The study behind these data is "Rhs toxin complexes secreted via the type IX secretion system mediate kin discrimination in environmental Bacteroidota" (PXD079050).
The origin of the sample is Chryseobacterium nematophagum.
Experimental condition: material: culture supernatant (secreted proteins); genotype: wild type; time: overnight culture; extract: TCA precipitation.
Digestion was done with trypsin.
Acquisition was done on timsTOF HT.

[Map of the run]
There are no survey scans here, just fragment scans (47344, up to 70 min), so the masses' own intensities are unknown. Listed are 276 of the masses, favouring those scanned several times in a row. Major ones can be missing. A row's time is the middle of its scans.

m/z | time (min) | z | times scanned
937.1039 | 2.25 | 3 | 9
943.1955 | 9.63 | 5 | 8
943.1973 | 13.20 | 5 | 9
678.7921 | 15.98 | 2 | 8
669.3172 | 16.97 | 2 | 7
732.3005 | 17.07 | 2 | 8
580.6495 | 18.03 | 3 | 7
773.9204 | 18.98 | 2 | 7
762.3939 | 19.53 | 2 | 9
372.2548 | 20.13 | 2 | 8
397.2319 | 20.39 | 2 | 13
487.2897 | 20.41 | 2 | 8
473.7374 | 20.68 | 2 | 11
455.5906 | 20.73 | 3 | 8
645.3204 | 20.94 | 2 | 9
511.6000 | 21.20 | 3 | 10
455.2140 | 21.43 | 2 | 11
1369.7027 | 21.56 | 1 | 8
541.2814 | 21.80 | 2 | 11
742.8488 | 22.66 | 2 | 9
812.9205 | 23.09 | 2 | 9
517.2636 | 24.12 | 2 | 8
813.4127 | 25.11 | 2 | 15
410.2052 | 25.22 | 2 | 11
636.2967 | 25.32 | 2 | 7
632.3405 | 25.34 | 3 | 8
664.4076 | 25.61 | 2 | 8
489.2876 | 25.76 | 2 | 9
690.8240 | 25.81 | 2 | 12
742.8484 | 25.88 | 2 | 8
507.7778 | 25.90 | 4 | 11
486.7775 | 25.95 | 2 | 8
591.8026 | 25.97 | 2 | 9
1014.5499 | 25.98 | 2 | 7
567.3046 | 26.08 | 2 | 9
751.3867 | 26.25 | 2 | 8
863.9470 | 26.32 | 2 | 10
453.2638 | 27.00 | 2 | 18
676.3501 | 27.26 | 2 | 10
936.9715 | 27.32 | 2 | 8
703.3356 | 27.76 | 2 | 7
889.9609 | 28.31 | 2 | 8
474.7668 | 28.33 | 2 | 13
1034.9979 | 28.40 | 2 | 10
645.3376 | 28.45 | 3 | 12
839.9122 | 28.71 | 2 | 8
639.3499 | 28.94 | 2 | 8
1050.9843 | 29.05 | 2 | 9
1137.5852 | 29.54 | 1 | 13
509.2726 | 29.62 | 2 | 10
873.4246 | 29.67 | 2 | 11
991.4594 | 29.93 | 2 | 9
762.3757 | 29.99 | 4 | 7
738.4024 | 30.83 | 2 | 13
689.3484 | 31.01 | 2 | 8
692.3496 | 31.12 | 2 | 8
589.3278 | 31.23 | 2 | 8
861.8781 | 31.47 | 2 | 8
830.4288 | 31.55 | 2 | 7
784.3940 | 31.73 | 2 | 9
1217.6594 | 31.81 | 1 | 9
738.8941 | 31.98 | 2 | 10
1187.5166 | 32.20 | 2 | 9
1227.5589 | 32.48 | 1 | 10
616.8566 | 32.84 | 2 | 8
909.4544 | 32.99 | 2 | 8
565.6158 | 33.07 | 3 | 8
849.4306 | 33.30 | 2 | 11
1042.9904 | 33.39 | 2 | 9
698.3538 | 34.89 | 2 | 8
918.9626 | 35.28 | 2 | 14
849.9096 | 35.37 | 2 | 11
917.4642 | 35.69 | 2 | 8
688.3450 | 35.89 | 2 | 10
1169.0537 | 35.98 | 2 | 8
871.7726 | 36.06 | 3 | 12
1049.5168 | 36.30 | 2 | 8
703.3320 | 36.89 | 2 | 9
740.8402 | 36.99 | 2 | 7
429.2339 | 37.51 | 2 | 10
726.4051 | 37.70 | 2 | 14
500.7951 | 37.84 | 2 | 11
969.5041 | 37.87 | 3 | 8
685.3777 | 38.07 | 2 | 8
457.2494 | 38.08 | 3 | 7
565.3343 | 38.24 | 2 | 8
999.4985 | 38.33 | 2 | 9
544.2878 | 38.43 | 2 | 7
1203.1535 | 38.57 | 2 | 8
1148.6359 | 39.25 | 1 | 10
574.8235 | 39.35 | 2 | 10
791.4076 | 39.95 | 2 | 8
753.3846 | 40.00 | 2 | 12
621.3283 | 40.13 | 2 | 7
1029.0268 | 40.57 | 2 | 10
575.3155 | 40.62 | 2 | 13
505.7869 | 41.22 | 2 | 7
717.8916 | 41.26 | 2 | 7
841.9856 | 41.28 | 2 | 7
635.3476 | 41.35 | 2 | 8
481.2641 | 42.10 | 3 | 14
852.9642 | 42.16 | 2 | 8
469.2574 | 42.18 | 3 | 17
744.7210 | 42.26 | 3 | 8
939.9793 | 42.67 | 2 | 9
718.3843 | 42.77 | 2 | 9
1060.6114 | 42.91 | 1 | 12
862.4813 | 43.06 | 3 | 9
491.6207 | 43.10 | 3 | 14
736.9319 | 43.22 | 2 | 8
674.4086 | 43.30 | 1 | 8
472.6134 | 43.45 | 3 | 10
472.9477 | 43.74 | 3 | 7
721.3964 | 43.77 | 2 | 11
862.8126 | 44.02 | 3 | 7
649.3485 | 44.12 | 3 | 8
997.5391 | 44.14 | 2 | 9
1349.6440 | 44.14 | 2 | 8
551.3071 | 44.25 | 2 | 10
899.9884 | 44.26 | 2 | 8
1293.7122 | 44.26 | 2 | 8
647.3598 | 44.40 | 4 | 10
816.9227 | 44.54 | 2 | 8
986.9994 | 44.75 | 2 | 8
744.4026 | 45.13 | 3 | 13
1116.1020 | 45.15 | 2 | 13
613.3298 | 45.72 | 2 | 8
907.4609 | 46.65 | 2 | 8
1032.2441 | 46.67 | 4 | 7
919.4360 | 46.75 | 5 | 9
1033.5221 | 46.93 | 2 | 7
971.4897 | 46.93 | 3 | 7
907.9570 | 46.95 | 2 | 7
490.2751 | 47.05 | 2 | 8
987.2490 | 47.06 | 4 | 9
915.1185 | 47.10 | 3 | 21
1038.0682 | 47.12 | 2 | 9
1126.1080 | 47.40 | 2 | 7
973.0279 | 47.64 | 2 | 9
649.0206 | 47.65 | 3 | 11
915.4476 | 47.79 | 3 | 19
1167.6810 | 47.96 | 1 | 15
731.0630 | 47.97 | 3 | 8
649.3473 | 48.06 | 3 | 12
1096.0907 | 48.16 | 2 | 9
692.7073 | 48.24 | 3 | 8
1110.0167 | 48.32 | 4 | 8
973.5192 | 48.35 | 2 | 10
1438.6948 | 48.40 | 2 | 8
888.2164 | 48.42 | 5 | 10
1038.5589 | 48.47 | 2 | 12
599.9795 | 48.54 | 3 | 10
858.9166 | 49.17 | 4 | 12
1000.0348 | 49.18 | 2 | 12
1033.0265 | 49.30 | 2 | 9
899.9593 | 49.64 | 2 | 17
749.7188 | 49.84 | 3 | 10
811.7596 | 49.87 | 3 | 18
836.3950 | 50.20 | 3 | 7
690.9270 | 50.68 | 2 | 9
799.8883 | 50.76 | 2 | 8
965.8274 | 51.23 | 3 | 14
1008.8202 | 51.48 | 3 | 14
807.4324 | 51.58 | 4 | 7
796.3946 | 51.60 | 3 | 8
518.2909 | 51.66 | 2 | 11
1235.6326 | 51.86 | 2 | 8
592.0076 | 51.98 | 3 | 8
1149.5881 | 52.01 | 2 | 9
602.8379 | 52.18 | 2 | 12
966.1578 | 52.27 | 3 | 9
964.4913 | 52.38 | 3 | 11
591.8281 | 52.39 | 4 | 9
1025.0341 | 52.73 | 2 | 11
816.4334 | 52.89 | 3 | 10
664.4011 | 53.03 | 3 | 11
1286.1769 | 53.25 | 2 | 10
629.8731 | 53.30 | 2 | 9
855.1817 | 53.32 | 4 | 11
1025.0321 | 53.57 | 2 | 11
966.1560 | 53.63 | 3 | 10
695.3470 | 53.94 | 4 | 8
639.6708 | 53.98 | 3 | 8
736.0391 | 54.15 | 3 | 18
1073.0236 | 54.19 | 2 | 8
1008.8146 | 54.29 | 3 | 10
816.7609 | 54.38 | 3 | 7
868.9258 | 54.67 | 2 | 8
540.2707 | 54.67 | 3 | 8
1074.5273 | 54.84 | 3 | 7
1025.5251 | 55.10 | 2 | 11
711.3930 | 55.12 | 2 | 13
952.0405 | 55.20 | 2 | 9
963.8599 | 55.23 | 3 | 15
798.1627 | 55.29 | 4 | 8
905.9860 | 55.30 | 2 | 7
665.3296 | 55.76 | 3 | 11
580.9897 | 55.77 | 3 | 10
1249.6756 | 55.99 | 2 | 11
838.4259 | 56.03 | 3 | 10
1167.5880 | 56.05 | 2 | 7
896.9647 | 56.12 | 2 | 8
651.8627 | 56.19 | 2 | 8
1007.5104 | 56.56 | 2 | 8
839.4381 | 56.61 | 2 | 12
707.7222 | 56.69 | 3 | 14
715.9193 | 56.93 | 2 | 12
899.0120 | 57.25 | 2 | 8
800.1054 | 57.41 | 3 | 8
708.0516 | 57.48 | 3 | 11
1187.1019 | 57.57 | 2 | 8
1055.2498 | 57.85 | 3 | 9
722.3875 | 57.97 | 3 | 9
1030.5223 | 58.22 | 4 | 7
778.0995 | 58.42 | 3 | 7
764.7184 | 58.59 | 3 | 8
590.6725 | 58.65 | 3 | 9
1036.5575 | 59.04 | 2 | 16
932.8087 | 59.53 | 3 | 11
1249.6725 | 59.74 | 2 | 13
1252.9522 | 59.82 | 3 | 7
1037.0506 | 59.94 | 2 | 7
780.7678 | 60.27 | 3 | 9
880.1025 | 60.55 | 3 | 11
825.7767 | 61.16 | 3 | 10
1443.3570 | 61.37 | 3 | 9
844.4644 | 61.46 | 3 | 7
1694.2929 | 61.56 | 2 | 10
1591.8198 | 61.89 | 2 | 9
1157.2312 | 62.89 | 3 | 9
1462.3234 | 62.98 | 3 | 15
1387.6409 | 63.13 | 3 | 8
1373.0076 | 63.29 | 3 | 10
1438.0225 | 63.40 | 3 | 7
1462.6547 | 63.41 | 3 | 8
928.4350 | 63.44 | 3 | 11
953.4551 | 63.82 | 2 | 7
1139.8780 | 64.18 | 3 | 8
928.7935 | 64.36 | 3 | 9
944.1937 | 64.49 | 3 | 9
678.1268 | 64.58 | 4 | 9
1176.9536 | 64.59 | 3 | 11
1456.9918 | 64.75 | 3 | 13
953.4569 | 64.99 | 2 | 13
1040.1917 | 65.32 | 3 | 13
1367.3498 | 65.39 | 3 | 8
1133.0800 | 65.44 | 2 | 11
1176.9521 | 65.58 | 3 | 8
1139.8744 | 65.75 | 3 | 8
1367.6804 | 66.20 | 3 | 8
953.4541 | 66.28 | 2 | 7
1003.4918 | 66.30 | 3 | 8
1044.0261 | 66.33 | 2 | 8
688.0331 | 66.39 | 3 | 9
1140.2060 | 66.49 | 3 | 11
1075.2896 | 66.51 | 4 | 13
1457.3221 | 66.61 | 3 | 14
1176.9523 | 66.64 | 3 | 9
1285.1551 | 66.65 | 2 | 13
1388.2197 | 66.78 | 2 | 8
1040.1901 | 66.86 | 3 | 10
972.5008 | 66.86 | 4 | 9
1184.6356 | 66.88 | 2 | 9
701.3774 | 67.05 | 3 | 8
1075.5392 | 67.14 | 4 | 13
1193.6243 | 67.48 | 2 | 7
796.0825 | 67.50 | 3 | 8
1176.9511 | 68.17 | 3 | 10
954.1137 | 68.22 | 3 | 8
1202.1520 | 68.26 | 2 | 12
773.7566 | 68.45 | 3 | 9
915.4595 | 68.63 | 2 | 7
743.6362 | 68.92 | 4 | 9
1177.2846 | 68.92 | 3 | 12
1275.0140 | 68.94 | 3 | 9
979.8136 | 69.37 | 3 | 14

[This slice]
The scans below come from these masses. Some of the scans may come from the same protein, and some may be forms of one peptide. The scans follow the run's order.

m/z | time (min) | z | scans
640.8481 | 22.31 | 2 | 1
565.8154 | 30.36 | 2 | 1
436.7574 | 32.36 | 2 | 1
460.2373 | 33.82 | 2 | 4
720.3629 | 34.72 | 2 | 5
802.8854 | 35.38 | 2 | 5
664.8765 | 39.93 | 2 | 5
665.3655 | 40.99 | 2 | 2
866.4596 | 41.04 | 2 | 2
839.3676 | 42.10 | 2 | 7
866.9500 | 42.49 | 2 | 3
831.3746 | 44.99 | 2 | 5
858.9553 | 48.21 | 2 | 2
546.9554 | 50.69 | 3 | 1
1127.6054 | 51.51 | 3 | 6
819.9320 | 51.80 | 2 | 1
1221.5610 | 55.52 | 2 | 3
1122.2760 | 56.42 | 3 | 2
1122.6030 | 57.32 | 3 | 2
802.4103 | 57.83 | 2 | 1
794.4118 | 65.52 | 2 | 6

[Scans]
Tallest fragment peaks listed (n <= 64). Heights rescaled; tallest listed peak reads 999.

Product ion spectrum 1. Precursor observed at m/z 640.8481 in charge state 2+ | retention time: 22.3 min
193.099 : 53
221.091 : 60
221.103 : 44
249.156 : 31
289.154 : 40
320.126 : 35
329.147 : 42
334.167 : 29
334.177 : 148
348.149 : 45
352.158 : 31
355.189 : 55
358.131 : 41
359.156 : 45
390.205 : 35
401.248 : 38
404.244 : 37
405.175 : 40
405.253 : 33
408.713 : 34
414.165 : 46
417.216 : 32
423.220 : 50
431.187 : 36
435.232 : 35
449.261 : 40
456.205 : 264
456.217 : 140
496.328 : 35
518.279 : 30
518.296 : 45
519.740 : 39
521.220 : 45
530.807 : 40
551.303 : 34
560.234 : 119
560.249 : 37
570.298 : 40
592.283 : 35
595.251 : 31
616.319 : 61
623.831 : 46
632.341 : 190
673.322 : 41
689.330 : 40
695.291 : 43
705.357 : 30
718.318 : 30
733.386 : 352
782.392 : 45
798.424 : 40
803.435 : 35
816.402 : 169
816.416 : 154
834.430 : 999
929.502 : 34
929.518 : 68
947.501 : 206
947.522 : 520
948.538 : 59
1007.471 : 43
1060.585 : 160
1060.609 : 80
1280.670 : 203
Candidate: GYLITTNNEKK
Confidence: 0.99
Protein: PorT family protein (D1632_06455, A0A3M7LB56)
Assignments: y4 at 518.296 | y5 at 632.341 | y6 at 733.386 | y7 at 834.430 | y8 at 947.522 | y9 at 1060.609 | y9 2+ at 530.807 | b2 at 221.091 | b3 at 334.177 | y7-H2O at 816.416 | y7-H2O 2+ at 408.713 | y8-H2O at 929.502 | a2 at 193.099 | TTNN internal at 431.187

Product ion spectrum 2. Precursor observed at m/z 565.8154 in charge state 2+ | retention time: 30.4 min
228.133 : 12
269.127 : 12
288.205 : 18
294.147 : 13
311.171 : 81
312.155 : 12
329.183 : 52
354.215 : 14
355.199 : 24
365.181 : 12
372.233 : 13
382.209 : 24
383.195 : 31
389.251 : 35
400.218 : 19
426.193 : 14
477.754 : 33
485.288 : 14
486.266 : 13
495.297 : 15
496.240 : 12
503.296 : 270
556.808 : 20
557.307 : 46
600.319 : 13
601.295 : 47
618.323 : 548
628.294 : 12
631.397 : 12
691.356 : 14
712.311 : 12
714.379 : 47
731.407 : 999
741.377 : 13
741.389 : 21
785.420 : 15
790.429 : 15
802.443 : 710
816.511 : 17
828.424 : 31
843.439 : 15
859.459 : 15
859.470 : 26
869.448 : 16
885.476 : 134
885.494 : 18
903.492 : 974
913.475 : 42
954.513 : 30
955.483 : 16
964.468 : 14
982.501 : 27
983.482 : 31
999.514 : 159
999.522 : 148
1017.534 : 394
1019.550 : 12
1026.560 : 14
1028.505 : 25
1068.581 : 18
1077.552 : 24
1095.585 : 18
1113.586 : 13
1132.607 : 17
Candidate: INTALDNTLR
Confidence: 0.99
Protein: Type IX secretion system protein PorV domain-containing protein (D1631_08170, A0A3M7LDE2)
Assignments: y2 at 288.205 | y3 at 389.251 | y4 at 503.296 | y5 at 618.323 | y6 at 731.407 | y7 at 802.443 | y8 at 903.492 | y9 at 1017.534 | b2 at 228.133 | b3 at 329.183 | b4 at 400.218 | y4-H2O at 485.288 | y4-NH3 at 486.266 | y5-NH3 at 601.295 | y6-NH3 at 714.379 | y7-NH3 at 785.420 | y8-H2O at 885.476 | y9-H2O at 999.522 | b3-H2O at 311.171 | b3-NH3 at 312.155 | b4-H2O at 382.209 | b4-NH3 at 383.195 | b5-H2O at 495.297 | prec-H2O 2+ at 556.808

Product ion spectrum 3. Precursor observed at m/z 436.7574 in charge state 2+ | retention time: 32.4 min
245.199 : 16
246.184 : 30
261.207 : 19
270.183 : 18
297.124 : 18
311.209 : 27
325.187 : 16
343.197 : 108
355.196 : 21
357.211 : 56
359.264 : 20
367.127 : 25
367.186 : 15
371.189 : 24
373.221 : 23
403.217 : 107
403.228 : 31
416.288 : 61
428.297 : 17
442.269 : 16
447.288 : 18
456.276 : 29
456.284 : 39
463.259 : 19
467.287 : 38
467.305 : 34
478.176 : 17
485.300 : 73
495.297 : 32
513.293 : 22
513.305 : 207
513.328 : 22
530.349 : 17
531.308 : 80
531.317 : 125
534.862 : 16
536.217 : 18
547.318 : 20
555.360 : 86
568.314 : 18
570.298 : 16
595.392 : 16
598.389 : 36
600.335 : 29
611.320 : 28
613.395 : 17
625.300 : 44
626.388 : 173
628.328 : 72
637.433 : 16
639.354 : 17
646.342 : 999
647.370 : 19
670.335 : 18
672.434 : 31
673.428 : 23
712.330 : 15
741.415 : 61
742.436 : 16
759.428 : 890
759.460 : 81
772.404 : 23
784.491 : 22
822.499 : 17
Candidate: ILN[+0.9840]MPKR
Confidence: 0.85
Protein: Class A beta-lactamase-related serine hydrolase (D1631_17965, A0A3M7TJM5)
Assignments: y4 at 531.308 | y5 at 646.342 | y6 at 759.428 | b5 at 570.298 | y4-H2O at 513.293

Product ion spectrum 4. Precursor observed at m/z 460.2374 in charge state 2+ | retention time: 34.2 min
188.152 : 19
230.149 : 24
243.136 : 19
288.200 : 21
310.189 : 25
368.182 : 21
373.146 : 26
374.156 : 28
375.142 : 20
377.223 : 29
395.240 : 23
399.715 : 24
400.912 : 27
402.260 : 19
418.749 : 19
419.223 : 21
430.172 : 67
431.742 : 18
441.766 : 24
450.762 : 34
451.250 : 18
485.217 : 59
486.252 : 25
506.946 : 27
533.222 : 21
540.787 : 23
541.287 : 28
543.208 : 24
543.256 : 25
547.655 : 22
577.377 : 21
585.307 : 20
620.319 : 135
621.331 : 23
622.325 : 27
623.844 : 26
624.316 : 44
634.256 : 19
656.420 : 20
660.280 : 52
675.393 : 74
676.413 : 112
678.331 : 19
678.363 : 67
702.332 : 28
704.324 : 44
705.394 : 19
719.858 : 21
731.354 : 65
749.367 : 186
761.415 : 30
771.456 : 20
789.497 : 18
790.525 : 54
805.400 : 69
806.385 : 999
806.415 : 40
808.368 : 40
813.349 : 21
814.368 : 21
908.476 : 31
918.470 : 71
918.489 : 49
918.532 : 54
Candidate: no peptide assigned

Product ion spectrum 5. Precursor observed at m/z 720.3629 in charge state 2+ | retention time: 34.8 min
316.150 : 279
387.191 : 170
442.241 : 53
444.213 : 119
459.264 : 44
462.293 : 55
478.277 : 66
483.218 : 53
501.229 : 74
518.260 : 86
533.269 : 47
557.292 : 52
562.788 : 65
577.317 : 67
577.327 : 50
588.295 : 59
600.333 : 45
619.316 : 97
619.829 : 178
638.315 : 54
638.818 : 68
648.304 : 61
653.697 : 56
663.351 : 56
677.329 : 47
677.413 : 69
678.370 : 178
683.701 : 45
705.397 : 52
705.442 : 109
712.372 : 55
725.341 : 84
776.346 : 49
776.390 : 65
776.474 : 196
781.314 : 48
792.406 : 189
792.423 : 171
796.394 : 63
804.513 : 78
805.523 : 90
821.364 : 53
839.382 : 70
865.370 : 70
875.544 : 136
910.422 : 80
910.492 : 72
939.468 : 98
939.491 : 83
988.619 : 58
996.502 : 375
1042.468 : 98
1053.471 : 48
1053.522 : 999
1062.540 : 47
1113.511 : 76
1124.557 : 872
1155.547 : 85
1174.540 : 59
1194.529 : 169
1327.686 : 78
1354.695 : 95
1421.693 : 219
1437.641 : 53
Candidate: SDLAGGFNTDTTLK
Confidence: 0.99
Protein: Type IX secretion system protein PorV domain-containing protein (D1631_08170, A0A3M7LDE2)
Assignments: y4 at 462.293 | y5 at 577.317 | y6 at 678.370 | y7 at 792.406 | y8 at 939.468 | y9 at 996.502 | y10 at 1053.522 | y11 at 1124.557 | y11 2+ at 562.788 | y12 2+ at 619.316 | b3 at 316.150 | b4 at 387.191 | b5 at 444.213 | b6 at 501.229 | b7 at 648.304 | y10-H2O 2+ at 518.260 | b6-H2O at 483.218

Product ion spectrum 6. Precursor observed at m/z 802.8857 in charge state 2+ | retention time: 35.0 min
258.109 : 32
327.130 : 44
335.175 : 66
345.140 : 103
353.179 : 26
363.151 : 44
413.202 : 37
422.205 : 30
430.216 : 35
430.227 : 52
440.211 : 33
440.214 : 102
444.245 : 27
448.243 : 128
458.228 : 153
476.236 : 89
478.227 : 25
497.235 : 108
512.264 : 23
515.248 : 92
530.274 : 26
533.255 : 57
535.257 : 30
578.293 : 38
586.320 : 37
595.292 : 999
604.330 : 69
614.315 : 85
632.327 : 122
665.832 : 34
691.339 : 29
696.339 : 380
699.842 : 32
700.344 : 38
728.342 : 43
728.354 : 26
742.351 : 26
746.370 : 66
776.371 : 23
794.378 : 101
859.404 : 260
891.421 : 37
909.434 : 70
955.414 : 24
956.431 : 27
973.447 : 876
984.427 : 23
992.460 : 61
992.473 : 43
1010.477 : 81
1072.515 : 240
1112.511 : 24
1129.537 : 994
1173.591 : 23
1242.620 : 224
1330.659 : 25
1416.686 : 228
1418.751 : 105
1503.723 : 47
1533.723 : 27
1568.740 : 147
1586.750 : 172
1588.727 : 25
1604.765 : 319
Candidate: TSSSLGVNYTPYMGK
Confidence: 0.99
Protein: Type IX secretion system protein PorV domain-containing protein (D1631_08170, A0A3M7LDE2)
Assignments: y3 at 335.175 | y5 at 595.292 | y6 at 696.339 | y7 at 859.404 | y8 at 973.447 | y9 at 1072.515 | y10 at 1129.537 | y11 at 1242.620 | y13 at 1416.686 | y14 at 1503.723 | b4 at 363.151 | b5 at 476.236 | b6 at 533.255 | b7 at 632.327 | b8 at 746.370 | b9 at 909.434 | b10 at 1010.477 | y10-NH3 at 1112.511 | y13-H2O 2+ at 699.842 | b3-H2O at 258.109 | b4-H2O at 345.140 | b5-H2O at 458.228 | b6-H2O at 515.248 | b7-H2O at 614.315 | b8-H2O at 728.354 | b9-H2O at 891.421 | b10-H2O at 992.473 | a5 at 448.243 | a7 at 604.330 | prec-NH3 2+ at 794.378 | prec at 1604.765 | VNYT internal at 478.227 | y13-H2O 2+ isotope at 700.344

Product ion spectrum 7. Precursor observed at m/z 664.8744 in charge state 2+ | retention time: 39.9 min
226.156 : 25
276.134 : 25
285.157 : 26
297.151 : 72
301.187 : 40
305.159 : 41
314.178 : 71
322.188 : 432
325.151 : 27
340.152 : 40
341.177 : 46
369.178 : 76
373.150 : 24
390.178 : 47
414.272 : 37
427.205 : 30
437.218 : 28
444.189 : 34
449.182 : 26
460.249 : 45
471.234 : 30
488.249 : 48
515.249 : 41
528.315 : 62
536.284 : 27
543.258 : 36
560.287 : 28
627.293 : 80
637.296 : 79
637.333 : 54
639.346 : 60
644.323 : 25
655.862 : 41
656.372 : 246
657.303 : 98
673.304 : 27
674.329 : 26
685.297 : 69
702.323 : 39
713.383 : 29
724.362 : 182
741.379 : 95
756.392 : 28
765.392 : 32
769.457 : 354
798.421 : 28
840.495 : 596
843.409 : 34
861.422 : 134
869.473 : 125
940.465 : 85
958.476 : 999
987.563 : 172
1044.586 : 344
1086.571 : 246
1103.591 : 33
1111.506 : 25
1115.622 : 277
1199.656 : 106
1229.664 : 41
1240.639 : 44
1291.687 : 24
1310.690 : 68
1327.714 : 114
Candidate: VNAGFAIQNLGPK
Confidence: 0.99
Protein: Type IX secretion system protein PorV domain-containing protein (D1631_08170, A0A3M7LDE2)
Assignments: y3 at 301.187 | y4 at 414.272 | y5 at 528.315 | y6 at 656.372 | y7 at 769.457 | y8 at 840.495 | y9 at 987.563 | y10 at 1044.586 | y11 at 1115.622 | y12 at 1229.664 | b3 at 285.157 | b6 at 560.287 | y2-H2O at 226.156 | y6-NH3 at 639.346 | b4-NH3 at 325.151 | b5-H2O at 471.234 | b6-NH3 at 543.258 | prec-H2O 2+ at 655.862 | AGF internal at 276.134 | NAGF internal at 390.178

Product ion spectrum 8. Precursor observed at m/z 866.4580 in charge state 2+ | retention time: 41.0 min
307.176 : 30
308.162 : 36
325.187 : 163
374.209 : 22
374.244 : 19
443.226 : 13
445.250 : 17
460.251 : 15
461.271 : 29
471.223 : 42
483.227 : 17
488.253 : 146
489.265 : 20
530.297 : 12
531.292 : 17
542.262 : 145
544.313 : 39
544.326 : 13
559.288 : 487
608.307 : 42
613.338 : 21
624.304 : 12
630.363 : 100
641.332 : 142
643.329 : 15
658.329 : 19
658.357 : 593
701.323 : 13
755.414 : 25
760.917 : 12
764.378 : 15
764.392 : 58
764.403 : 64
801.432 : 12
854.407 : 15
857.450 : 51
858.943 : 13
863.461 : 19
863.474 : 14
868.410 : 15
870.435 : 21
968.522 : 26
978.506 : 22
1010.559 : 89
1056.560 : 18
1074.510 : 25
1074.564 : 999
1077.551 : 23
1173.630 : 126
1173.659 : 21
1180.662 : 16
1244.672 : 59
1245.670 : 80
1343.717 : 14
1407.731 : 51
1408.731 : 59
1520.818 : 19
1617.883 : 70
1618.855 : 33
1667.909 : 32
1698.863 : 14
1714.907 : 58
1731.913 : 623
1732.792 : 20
Candidate: NPIYAVPNVGVM[+15.9949]SGIGK
Confidence: 0.99
Protein: Type IX secretion system protein PorV domain-containing protein (D1631_08170, A0A3M7LDE2)
Assignments: y4 at 374.244 | y5 at 461.271 | y6 at 608.307 | y8 at 764.392 | y9 at 863.461 | y10 2+ at 489.265 | y11 at 1074.564 | y12 at 1173.630 | y13 at 1244.672 | y14 at 1407.731 | y15 at 1520.818 | y15 2+ at 760.917 | y16 at 1617.883 | b3 at 325.187 | b4 at 488.253 | b5 at 559.288 | b6 at 658.357 | b7 at 755.414 | b9 at 968.522 | y6-CH4SO at 544.313 | y11-CH4SO at 1010.559 | y11-H2O at 1056.560 | b3-H2O at 307.176 | b3-NH3 at 308.162 | b4-NH3 at 471.223 | b5-NH3 at 542.262 | b6-NH3 at 641.332 | a5 at 531.292 | a6 at 630.363 | prec-H2O 2+ at 857.450 | prec at 1731.913 | PIY internal at 374.209 | y13 isotope at 1245.670 | y14 isotope at 1408.731

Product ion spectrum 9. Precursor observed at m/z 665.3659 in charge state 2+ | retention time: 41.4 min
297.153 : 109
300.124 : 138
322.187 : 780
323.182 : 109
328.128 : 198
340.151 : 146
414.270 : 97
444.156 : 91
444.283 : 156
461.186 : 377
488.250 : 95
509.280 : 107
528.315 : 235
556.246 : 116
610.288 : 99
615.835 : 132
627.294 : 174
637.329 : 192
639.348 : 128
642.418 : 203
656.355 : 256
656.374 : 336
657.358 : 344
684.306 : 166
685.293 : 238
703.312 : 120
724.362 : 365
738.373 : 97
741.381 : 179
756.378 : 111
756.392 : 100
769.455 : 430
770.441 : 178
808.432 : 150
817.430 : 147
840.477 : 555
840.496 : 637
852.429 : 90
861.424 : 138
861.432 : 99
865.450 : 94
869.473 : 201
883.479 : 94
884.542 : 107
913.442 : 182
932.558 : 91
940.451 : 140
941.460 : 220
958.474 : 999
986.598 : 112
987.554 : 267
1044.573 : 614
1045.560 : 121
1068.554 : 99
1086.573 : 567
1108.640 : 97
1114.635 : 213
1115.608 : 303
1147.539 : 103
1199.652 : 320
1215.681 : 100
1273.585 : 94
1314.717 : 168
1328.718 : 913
Relative to scan 7, this peptide measures about 0.98 Da heavier. Recurring here: scan 7's y4, y5, y6, y7, y8, y9, y10 and y11.
Candidate: VN[+0.9840]AGFAIQNLGPK
Confidence: 0.90
Also possible: VNAGFAIQNLGPK via the M+1 peak, 0.10
Either deamidation, or the instrument picked a heavier isotope.
Protein: Type IX secretion system protein PorV domain-containing protein (D1631_08170, A0A3M7LDE2)
Assignments for the first candidate: y4 at 414.270 | y5 at 528.315 | y6 at 656.374 | y7 at 769.455 | y8 at 840.496 | y9 at 987.554 | y10 at 1044.573 | y11 at 1115.608 | y12 2+ at 615.835 | b11 at 1086.573 | y6-NH3 at 639.348 | b11-H2O at 1068.554 | prec-H2O 2+ at 656.355

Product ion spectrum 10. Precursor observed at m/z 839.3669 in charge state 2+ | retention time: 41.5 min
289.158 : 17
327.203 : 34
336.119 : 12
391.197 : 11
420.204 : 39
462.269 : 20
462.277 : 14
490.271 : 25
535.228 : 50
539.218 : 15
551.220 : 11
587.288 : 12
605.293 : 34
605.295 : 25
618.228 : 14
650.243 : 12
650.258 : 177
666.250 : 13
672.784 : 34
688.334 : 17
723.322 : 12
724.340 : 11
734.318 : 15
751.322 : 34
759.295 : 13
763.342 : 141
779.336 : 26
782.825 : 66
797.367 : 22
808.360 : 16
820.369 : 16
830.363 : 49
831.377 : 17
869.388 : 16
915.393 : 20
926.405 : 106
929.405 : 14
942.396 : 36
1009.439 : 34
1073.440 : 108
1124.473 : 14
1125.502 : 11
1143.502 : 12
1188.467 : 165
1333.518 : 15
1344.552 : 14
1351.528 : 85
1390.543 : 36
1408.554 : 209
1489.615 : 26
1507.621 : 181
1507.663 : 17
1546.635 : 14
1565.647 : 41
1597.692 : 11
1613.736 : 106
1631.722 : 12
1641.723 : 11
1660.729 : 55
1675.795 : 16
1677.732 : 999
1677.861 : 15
Candidate: LGVGYDM[+15.9949]YLDDMNR
Confidence: 0.99
Protein: Type IX secretion system protein PorV domain-containing protein (D1631_08170, A0A3M7LDE2)
Assignments: y3 at 420.204 | y4 at 535.228 | y5 at 650.258 | y6 at 763.342 | y7 at 926.405 | y8 at 1073.440 | y9 at 1188.467 | y10 at 1351.528 | y11 at 1408.554 | y12 at 1507.621 | y13 2+ at 782.825 | b4 at 327.203 | b5 at 490.271 | b6 at 605.293 | b8 at 915.393 | b10 at 1143.502 | y8-CH4SO at 1009.439 | y9-CH4SO at 1124.473 | y10-H2O at 1333.518 | y11-CH4SO at 1344.552 | y11-H2O at 1390.543 | y12-H2O at 1489.615 | y13-H2O at 1546.635 | b6-H2O at 587.288 | b7-CH4SO at 688.334 | b7-H2O at 734.318 | b10-H2O at 1125.502 | a5 at 462.269 | prec-H2O 2+ at 830.363 | prec at 1677.732 | GYD internal at 336.119 | DM[+15.9949]YL internal at 539.218

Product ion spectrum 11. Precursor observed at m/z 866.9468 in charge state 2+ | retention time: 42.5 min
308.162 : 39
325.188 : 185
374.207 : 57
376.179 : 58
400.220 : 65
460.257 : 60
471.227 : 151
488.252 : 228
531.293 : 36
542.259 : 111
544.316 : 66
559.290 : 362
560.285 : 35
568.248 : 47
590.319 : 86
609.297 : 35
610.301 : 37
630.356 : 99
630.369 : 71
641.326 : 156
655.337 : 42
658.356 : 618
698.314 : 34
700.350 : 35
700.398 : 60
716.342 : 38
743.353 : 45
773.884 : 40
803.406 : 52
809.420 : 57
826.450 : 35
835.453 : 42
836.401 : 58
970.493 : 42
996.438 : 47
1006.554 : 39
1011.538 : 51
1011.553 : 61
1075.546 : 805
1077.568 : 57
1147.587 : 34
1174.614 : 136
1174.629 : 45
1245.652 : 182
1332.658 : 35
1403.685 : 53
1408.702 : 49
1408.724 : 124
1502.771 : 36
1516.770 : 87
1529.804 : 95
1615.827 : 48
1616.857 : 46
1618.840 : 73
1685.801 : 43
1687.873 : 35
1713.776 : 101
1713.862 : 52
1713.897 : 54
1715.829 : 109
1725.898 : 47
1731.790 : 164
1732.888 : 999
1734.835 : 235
Against scan 8, this peptide measures about 0.98 Da heavier. Shared peaks include scan 8's b3, b4, b5 and b6. Moved by the same mass: scan 8's y11 to 1075.546, y12 to 1174.614, y13 to 1245.652, y14 to 1408.724, y16 to 1618.840.
Candidate: NPIYAVPN[+0.9840]VGVM[+15.9949]SGIGK
Confidence: 0.65
Protein: Type IX secretion system protein PorV domain-containing protein (D1631_08170, A0A3M7LDE2), if the peptide is right
Assignments: y11 at 1075.546 | y12 at 1174.614 | y13 at 1245.652 | y14 at 1408.724 | y16 at 1618.840 | b3 at 325.188 | b4 at 488.252 | b5 at 559.290 | b6 at 658.356 | y8-CH4SO at 700.398 | y11-CH4SO at 1011.553 | b3-NH3 at 308.162 | b4-NH3 at 471.227 | b5-NH3 at 542.259 | b6-NH3 at 641.326 | a4 at 460.257 | a5 at 531.293 | prec at 1732.888 | PIY internal at 374.207 | PIYAV internal at 544.316

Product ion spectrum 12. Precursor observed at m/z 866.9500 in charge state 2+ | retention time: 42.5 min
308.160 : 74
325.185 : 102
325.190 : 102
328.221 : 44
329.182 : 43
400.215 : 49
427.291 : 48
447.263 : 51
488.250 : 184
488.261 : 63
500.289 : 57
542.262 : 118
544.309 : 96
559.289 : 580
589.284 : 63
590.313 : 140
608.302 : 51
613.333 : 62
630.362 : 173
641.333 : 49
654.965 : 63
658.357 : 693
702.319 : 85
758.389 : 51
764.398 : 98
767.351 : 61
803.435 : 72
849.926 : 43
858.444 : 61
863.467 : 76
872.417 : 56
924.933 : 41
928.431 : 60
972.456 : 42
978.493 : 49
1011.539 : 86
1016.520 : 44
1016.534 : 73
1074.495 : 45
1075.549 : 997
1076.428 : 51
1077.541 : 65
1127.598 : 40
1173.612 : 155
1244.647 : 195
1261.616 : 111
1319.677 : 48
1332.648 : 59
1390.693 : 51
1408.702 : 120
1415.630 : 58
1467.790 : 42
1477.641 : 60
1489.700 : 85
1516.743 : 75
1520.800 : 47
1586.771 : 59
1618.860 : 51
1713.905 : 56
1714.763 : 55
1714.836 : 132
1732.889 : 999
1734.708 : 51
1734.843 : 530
Against scan 8, this peptide measures about 0.98 Da heavier. Shared peaks include that scan's b3, b4, b5, b6, y6, y8 and y9. Moved by the same mass: that scan's y11 to 1075.549, y14 to 1408.702, y16 to 1618.860.
Candidate: NPIYAVPN[+0.9840]VGVM[+15.9949]SGIGK
Confidence: 0.99
Protein: Type IX secretion system protein PorV domain-containing protein (D1631_08170, A0A3M7LDE2)
Assignments: y6 at 608.302 | y8 at 764.398 | y9 at 863.467 | y10 at 978.493 | y11 at 1075.549 | y14 at 1408.702 | y16 at 1618.860 | b3 at 325.185 | b4 at 488.250 | b5 at 559.289 | b6 at 658.357 | b16 at 1586.771 | y6-CH4SO at 544.309 | y14-H2O at 1390.693 | b3-NH3 at 308.160 | b5-NH3 at 542.262 | b6-NH3 at 641.333 | a6 at 630.362 | prec-NH3 2+ at 858.444 | prec at 1732.889 | IYAV internal at 447.263

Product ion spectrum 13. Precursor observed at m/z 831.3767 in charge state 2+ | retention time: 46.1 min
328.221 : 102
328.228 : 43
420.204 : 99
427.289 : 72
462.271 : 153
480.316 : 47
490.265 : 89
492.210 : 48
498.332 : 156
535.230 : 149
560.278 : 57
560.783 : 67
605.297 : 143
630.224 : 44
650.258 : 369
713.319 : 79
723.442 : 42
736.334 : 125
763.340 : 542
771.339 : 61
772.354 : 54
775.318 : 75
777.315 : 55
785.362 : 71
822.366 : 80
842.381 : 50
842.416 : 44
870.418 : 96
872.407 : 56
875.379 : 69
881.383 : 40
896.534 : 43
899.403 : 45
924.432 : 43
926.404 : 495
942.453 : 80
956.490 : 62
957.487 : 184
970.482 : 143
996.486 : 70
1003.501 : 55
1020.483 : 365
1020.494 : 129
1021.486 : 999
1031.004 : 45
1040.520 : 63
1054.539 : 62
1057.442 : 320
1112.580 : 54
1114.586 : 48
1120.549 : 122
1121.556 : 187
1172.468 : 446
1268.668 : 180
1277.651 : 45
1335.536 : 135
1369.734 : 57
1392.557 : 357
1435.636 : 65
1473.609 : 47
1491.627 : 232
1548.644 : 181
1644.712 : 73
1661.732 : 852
Relative to scan 10, the neutral mass is about 15.98 Da lighter. The peaks in common include that scan's b5, b6, y3, y4, y5, y6 and y7. Moved by the same mass: scan 10's b8 to 899.403, y8 to 1057.442, y9 to 1172.468, y10 to 1335.536, y11 to 1392.557.
Candidate: LGVGYDMYLDDMNR
Confidence: 0.99
Protein: Type IX secretion system protein PorV domain-containing protein (D1631_08170, A0A3M7LDE2)
Assignments: y3 at 420.204 | y4 at 535.230 | y5 at 650.258 | y6 at 763.340 | y7 at 926.404 | y8 at 1057.442 | y9 at 1172.468 | y10 at 1335.536 | y11 at 1392.557 | y12 at 1491.627 | y13 at 1548.644 | b5 at 490.265 | b6 at 605.297 | b7 at 736.334 | b8 at 899.403 | y12-H2O at 1473.609 | b8-H2O at 881.383 | a5 at 462.271 | prec-H2O 2+ at 822.366 | prec at 1661.732

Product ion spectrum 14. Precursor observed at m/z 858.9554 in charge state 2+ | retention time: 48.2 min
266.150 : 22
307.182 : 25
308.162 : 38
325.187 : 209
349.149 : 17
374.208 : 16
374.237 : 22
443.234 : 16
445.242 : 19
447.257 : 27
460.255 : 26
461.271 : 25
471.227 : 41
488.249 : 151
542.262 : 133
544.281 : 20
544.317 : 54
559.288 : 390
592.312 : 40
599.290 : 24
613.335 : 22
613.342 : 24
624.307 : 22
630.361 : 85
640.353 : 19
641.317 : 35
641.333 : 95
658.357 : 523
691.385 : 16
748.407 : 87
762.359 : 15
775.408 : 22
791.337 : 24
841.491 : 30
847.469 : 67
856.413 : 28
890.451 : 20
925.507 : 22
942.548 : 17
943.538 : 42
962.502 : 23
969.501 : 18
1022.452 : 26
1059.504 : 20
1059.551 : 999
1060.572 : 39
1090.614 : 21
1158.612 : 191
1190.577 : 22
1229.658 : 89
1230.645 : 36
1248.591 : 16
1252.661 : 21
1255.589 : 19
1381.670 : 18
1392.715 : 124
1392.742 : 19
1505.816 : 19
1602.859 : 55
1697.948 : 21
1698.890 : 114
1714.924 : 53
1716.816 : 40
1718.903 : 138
Against scan 12, the neutral mass is about 15.99 Da lighter. Shared peaks include that scan's b3, b4, b5 and b6. Shifted by that mass: that scan's y6 to 592.312, y8 to 748.407, y9 to 847.469, y10 to 962.502, y11 to 1059.551.
Candidate: NPIYAVPN[+0.9840]VGVMSGIGK
Confidence: 0.99
Protein: Type IX secretion system protein PorV domain-containing protein (D1631_08170, A0A3M7LDE2)
Assignments: y4 at 374.237 | y5 at 461.271 | y6 at 592.312 | y7 at 691.385 | y8 at 748.407 | y9 at 847.469 | y10 at 962.502 | y11 at 1059.551 | y12 at 1158.612 | y13 at 1229.658 | y14 at 1392.715 | y15 at 1505.816 | y16 at 1602.859 | b3 at 325.187 | b4 at 488.249 | b5 at 559.288 | b6 at 658.357 | b9 at 969.501 | b3-H2O at 307.182 | b3-NH3 at 308.162 | b4-NH3 at 471.227 | b5-NH3 at 542.262 | b6-H2O at 640.353 | b6-NH3 at 641.333 | a4 at 460.255 | a6 at 630.361 | PIY internal at 374.208 | PIYA internal at 445.242 | IYAV internal at 447.257 | PIYAV internal at 544.317 | PN[+0.9840]VGVM internal at 599.290

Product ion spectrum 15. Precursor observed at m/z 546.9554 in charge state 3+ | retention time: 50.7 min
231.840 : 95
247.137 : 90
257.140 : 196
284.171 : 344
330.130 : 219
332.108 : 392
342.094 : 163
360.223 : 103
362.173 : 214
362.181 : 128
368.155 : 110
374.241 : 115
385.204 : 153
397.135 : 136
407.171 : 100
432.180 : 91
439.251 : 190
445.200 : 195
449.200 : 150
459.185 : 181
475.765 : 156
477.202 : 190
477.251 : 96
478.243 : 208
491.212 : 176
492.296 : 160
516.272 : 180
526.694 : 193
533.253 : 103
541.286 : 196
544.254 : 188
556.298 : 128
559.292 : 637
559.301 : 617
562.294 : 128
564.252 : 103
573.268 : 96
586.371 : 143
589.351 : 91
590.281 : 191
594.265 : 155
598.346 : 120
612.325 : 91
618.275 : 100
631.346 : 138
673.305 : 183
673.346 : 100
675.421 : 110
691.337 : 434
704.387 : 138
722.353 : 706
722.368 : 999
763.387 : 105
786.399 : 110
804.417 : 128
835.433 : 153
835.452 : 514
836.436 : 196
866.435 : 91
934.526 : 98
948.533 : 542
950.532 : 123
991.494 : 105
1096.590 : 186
Candidate: LTN[+0.9840]DVFLLYGAFHK
Confidence: 0.90
Protein: Type IX secretion system protein PorV domain-containing protein (D1631_08170, A0A3M7LDE2)
Assignments: y2 at 284.171 | y5 at 559.301 | y6 at 722.368 | y7 at 835.452 | y8 at 948.533 | y13 2+ at 763.387 | b4 at 445.200 | b5 at 544.254 | b6 at 691.337 | b7 at 804.417 | b7-H2O at 786.399 | a5 at 516.272 | prec-NH3 3+ at 541.286 | N[+0.9840]DV internal at 330.130 | TN[+0.9840]D internal at 332.108 | DVF internal at 362.173 | N[+0.9840]DVF internal at 477.202

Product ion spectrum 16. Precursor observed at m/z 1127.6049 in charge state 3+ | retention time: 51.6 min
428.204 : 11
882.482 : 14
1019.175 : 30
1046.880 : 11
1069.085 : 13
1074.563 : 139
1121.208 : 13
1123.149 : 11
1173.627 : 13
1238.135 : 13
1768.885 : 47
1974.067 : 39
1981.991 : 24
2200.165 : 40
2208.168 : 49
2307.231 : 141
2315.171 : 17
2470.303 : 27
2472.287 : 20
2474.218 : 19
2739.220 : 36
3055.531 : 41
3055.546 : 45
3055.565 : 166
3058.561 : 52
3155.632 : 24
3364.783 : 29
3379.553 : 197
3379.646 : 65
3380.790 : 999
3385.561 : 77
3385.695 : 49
Against scan 8, the neutral mass is about 1648.89 Da heavier. Recurring here: scan 8's y11 and y12. Moved by the same mass: scan 8's b3 to 1974.067 (b19 here), b5 to 2208.168 (b21 here), b6 to 2307.231 (b22 here).
Candidate: LLVPGSELVGTDPNTRNPIYAVPNVGVM[+15.9949]SGIGK
Confidence: 0.90
Protein: Type IX secretion system protein PorV domain-containing protein (D1631_08170, A0A3M7LDE2)
Assignments: y11 at 1074.563 | y12 at 1173.627 | y21 at 2200.165 | y22 at 2315.171 | y30 at 3055.546 | b17 2+ at 882.482 | b19 at 1974.067 | b20 2+ at 1069.085 | b21 at 2208.168 | b22 at 2307.231 | prec at 3380.790

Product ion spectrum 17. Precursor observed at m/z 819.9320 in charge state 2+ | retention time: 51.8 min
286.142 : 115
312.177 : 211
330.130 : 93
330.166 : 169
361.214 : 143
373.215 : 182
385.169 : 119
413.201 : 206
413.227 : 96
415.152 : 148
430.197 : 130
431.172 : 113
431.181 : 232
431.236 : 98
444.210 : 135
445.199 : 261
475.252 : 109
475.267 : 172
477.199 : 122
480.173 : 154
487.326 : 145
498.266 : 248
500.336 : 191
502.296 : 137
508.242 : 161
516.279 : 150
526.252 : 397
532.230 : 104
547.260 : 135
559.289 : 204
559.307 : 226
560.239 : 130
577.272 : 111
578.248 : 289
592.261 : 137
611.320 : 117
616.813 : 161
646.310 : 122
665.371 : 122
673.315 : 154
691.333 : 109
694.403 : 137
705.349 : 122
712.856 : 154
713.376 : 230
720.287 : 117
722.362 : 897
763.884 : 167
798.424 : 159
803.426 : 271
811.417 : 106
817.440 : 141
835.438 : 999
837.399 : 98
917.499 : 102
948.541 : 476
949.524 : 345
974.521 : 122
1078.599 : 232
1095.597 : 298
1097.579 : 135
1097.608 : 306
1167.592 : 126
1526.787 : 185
Same neutral mass as scan 15, in a different charge state. The peaks in common include scan 15's b4, b6, y5, y6, y7 and y8.
Candidate: LTN[+0.9840]DVFLLYGAFHK
Confidence: 0.95
Protein: Type IX secretion system protein PorV domain-containing protein (D1631_08170, A0A3M7LDE2)
Assignments: y3 at 431.236 | y5 at 559.307 | y6 at 722.362 | y7 at 835.438 | y8 at 948.541 | y9 at 1095.597 | y12 2+ at 712.856 | b3 at 330.166 | b4 at 445.199 | b6 at 691.333 | b8 at 917.499 | y3-H2O at 413.227 | y6-NH3 at 705.349 | b5-H2O at 526.252 | b6-H2O at 673.315 | prec-NH3 2+ at 811.417 | N[+0.9840]DV internal at 330.130 | TN[+0.9840]DV internal at 431.181 | DVFL internal at 475.252 | N[+0.9840]DVF internal at 477.199

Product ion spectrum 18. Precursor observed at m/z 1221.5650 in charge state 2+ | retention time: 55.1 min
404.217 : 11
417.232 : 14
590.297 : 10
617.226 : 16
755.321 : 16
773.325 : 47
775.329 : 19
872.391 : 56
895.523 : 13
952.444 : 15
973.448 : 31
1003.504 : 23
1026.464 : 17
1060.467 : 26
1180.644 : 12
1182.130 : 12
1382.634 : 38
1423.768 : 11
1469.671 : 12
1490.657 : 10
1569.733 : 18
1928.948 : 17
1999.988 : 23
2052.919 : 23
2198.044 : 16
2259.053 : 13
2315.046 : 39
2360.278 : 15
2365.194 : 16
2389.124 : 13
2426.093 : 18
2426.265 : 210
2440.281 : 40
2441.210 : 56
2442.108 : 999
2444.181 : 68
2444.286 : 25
Candidate: AGGMGDQGVVTSPDAFSQFWN[+0.9840]AAK
Confidence: 0.85
Protein: Type IX secretion system protein PorV domain-containing protein (D1631_08170, A0A3M7LDE2)
Assignments: y4 at 404.217 | y5 at 590.297 | y8 at 952.444 | y12 at 1382.634 | y13 at 1469.671 | b7 at 617.226 | b9 at 773.325 | b10 at 872.391 | b11 at 973.448 | b12 at 1060.467 | b16 at 1490.657 | y19-NH3 2+ at 1026.464 | b9-H2O at 755.321 | prec at 2442.108

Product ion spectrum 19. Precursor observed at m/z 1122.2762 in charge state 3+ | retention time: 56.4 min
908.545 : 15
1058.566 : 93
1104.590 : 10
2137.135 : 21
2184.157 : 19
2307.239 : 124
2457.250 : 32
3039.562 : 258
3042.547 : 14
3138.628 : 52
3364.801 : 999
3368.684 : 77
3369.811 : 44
Relative to scan 16, this peptide measures about 15.99 Da lighter. The peaks in common include scan 16's b22. Shifted by that mass: that scan's y11 to 1058.566, y21 to 2184.157, y30 to 3039.562.
Candidate: LLVPGSELVGTDPNTRNPIYAVPNVGVMSGIGK
Confidence: 0.60
Protein: Type IX secretion system protein PorV domain-containing protein (D1631_08170, A0A3M7LDE2), if the peptide is right
Assignments: y11 at 1058.566 | y21 at 2184.157 | y24 at 2457.250 | y30 at 3039.562 | y31 at 3138.628 | b9 at 908.545 | b20 at 2137.135 | b21 2+ at 1104.590 | b22 at 2307.239 | prec at 3364.801

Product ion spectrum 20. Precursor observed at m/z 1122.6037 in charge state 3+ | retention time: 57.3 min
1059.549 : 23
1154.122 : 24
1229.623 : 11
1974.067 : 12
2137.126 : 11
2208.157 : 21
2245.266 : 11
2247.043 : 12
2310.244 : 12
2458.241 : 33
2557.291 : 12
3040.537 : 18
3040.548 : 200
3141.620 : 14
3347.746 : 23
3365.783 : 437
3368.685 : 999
Candidate: LLVPGSELVGTDPNTRNPIYAVPN[+0.9840]VGVMSGIGK
Confidence: 0.50
Protein: Type IX secretion system protein PorV domain-containing protein (D1631_08170, A0A3M7LDE2), if the peptide is right
Assignments: y11 at 1059.549 | y24 at 2458.241 | y24 2+ at 1229.623 | y25 at 2557.291 | y30 at 3040.537 | b19 at 1974.067 | b20 at 2137.126 | b21 at 2208.157 | b22 2+ at 1154.122 | prec at 3365.783

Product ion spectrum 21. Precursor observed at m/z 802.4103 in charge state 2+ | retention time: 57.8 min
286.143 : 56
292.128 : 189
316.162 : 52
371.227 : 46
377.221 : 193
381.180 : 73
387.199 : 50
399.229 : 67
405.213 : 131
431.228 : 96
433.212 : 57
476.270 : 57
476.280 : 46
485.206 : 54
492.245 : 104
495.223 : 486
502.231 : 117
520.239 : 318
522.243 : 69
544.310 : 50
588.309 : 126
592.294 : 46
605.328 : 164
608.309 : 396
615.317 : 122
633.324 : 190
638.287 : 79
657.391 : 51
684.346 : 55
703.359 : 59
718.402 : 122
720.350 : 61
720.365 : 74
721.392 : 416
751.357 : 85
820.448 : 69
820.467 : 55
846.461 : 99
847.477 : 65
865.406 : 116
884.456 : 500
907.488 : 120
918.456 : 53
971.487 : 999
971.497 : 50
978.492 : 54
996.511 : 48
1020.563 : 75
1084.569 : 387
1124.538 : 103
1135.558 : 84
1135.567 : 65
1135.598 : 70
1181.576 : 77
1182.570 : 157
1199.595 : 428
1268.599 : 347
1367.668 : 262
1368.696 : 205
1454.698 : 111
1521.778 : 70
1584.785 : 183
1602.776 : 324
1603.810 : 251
Candidate: SFGLDISYLINM[+15.9949]SK
Confidence: 0.99
Protein: Type IX secretion system protein PorV domain-containing protein (D1631_08170, A0A3M7LDE2)
Assignments: y3 at 381.180 | y4 at 495.223 | y5 at 608.309 | y6 at 721.392 | y7 at 884.456 | y8 at 971.487 | y9 at 1084.569 | y10 at 1199.595 | b3 at 292.128 | b4 at 405.213 | b5 at 520.239 | b6 at 633.324 | b7 at 720.350 | b9 at 996.511 | y4-CH4SO at 431.228 | y5-CH4SO at 544.310 | y6-CH4SO at 657.391 | y8-CH4SO at 907.488 | y10-CH4SO at 1135.598 | y10-H2O at 1181.576 | y10-NH3 at 1182.570 | b4-H2O at 387.199 | b5-H2O at 502.231 | b6-H2O at 615.317 | b8-H2O at 865.406 | b9-H2O at 978.492 | a4 at 377.221 | a5 at 492.245 | a6 at 605.328 | prec at 1603.810

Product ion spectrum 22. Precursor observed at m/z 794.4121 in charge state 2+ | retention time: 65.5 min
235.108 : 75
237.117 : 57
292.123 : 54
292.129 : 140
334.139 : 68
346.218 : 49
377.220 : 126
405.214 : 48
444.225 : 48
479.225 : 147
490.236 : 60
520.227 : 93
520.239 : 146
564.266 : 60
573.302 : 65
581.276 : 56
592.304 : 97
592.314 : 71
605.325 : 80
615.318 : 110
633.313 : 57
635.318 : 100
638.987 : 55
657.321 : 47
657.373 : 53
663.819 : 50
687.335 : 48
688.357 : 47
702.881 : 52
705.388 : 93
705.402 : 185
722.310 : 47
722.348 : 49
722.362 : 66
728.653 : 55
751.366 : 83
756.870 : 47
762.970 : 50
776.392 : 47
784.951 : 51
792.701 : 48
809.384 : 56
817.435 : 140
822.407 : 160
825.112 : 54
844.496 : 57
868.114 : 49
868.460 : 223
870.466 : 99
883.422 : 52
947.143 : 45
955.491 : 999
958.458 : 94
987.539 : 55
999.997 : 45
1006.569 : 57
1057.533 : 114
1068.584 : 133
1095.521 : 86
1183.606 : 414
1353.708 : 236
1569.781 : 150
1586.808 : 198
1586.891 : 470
Against scan 21, the neutral mass is about 16.00 Da lighter. The peaks in common include scan 21's b3, b4 and b5. Moved by the same mass: that scan's y4 to 479.225, y5 to 592.314, y6 to 705.402, y7 to 868.460, y8 to 955.491.
Candidate: SFGLDISYLINMSK
Confidence: 0.99
Protein: Type IX secretion system protein PorV domain-containing protein (D1631_08170, A0A3M7LDE2)
Assignments: y4 at 479.225 | y5 at 592.314 | y6 at 705.402 | y7 at 868.460 | y8 at 955.491 | y9 at 1068.584 | y10 at 1183.606 | y10 2+ at 592.304 | y12 at 1353.708 | b2 at 235.108 | b3 at 292.129 | b4 at 405.214 | b5 at 520.239 | b8 at 883.422 | b6-H2O at 615.318 | a4 at 377.220

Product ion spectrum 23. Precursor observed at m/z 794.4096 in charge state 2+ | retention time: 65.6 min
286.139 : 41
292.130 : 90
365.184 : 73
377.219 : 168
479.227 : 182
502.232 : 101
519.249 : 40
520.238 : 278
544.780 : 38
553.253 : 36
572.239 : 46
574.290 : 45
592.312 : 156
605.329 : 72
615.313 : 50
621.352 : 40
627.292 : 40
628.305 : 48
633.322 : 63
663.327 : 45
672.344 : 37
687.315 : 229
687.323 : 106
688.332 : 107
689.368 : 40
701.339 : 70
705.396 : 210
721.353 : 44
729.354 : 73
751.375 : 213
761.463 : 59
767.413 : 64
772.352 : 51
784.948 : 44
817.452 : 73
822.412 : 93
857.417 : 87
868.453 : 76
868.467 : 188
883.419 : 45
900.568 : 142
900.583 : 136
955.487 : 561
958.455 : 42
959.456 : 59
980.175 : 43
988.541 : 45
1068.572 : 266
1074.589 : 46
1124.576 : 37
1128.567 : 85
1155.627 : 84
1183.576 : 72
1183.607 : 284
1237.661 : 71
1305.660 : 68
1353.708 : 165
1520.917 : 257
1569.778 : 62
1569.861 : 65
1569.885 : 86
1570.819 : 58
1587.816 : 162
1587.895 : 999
The same precursor as scan 22 and at about the same time. Recurring here: scan 22's y4, y5, y6, y7, y8, y9, y10 and y12.
Candidate: SFGLDISYLINMSK
Confidence: 0.99
Protein: Type IX secretion system protein PorV domain-containing protein (D1631_08170, A0A3M7LDE2)
Assignments: y3 at 365.184 | y4 at 479.227 | y5 at 592.312 | y6 at 705.396 | y7 at 868.453 | y8 at 955.487 | y9 at 1068.572 | y10 at 1183.607 | y12 at 1353.708 | b3 at 292.130 | b5 at 520.238 | b6 at 633.322 | b8 at 883.419 | b5-H2O at 502.232 | b6-H2O at 615.313 | a6 at 605.329 | GLD internal at 286.139

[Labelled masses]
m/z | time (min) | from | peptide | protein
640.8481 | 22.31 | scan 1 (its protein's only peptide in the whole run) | GYLITTNNEKK | PorT family protein (A0A3M7LB56) (rests on one peptide)
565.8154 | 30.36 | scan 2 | INTALDNTLR | Type IX secretion system protein PorV domain-containing protein (A0A3M7LDE2)
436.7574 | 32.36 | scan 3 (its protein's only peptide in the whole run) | ILN[+0.9840]MPKR | Class A beta-lactamase-related serine hydrolase (A0A3M7TJM5) (rests on one peptide)
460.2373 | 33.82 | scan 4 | unknown | -
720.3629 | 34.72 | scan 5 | SDLAGGFNTDTTLK | Type IX secretion system protein PorV domain-containing protein (A0A3M7LDE2)
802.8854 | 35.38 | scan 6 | TSSSLGVNYTPYMGK | Type IX secretion system protein PorV domain-containing protein (A0A3M7LDE2)
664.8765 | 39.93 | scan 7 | VNAGFAIQNLGPK | Type IX secretion system protein PorV domain-containing protein (A0A3M7LDE2)
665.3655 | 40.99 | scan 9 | VN[+0.9840]AGFAIQNLGPK | Type IX secretion system protein PorV domain-containing protein (A0A3M7LDE2)
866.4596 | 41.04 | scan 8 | NPIYAVPNVGVM[+15.9949]SGIGK | Type IX secretion system protein PorV domain-containing protein (A0A3M7LDE2)
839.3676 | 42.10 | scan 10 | LGVGYDM[+15.9949]YLDDMNR | Type IX secretion system protein PorV domain-containing protein (A0A3M7LDE2)
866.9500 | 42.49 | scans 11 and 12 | NPIYAVPN[+0.9840]VGVM[+15.9949]SGIGK | Type IX secretion system protein PorV domain-containing protein (A0A3M7LDE2)
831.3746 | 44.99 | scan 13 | LGVGYDMYLDDMNR | Type IX secretion system protein PorV domain-containing protein (A0A3M7LDE2)
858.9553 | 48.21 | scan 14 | NPIYAVPN[+0.9840]VGVMSGIGK | Type IX secretion system protein PorV domain-containing protein (A0A3M7LDE2)
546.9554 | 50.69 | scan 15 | LTN[+0.9840]DVFLLYGAFHK | Type IX secretion system protein PorV domain-containing protein (A0A3M7LDE2)
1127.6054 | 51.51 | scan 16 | LLVPGSELVGTDPNTRNPIYAVPNVGVM[+15.9949]SGIGK | Type IX secretion system protein PorV domain-containing protein (A0A3M7LDE2)
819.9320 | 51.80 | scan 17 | LTN[+0.9840]DVFLLYGAFHK | Type IX secretion system protein PorV domain-containing protein (A0A3M7LDE2)
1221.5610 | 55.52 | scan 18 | AGGMGDQGVVTSPDAFSQFWN[+0.9840]AAK | Type IX secretion system protein PorV domain-containing protein (A0A3M7LDE2)
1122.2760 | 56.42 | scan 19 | LLVPGSELVGTDPNTRNPIYAVPNVGVMSGIGK (uncertain) | Type IX secretion system protein PorV domain-containing protein (A0A3M7LDE2), if the peptide is right
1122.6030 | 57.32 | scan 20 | LLVPGSELVGTDPNTRNPIYAVPN[+0.9840]VGVMSGIGK (only a guess) | Type IX secretion system protein PorV domain-containing protein (A0A3M7LDE2), if the peptide is right
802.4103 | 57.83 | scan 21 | SFGLDISYLINM[+15.9949]SK | Type IX secretion system protein PorV domain-containing protein (A0A3M7LDE2)
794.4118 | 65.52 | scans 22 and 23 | SFGLDISYLINMSK | Type IX secretion system protein PorV domain-containing protein (A0A3M7LDE2)

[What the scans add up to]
- Scans 2, 5, 6, 7, 8, 9, 10, 12, 13, 14, 15, 16, 17, 18, 21, 22 and 23: 10 peptides of Type IX secretion system protein PorV domain-containing protein (D1631_08170, A0A3M7LDE2). These scans cover residues 45-68, 74-102, 170-183, 211-223, 242-255, 265-297 and 348-371 of its 387 residues. Scans 11, 19 and 20 may belong here too.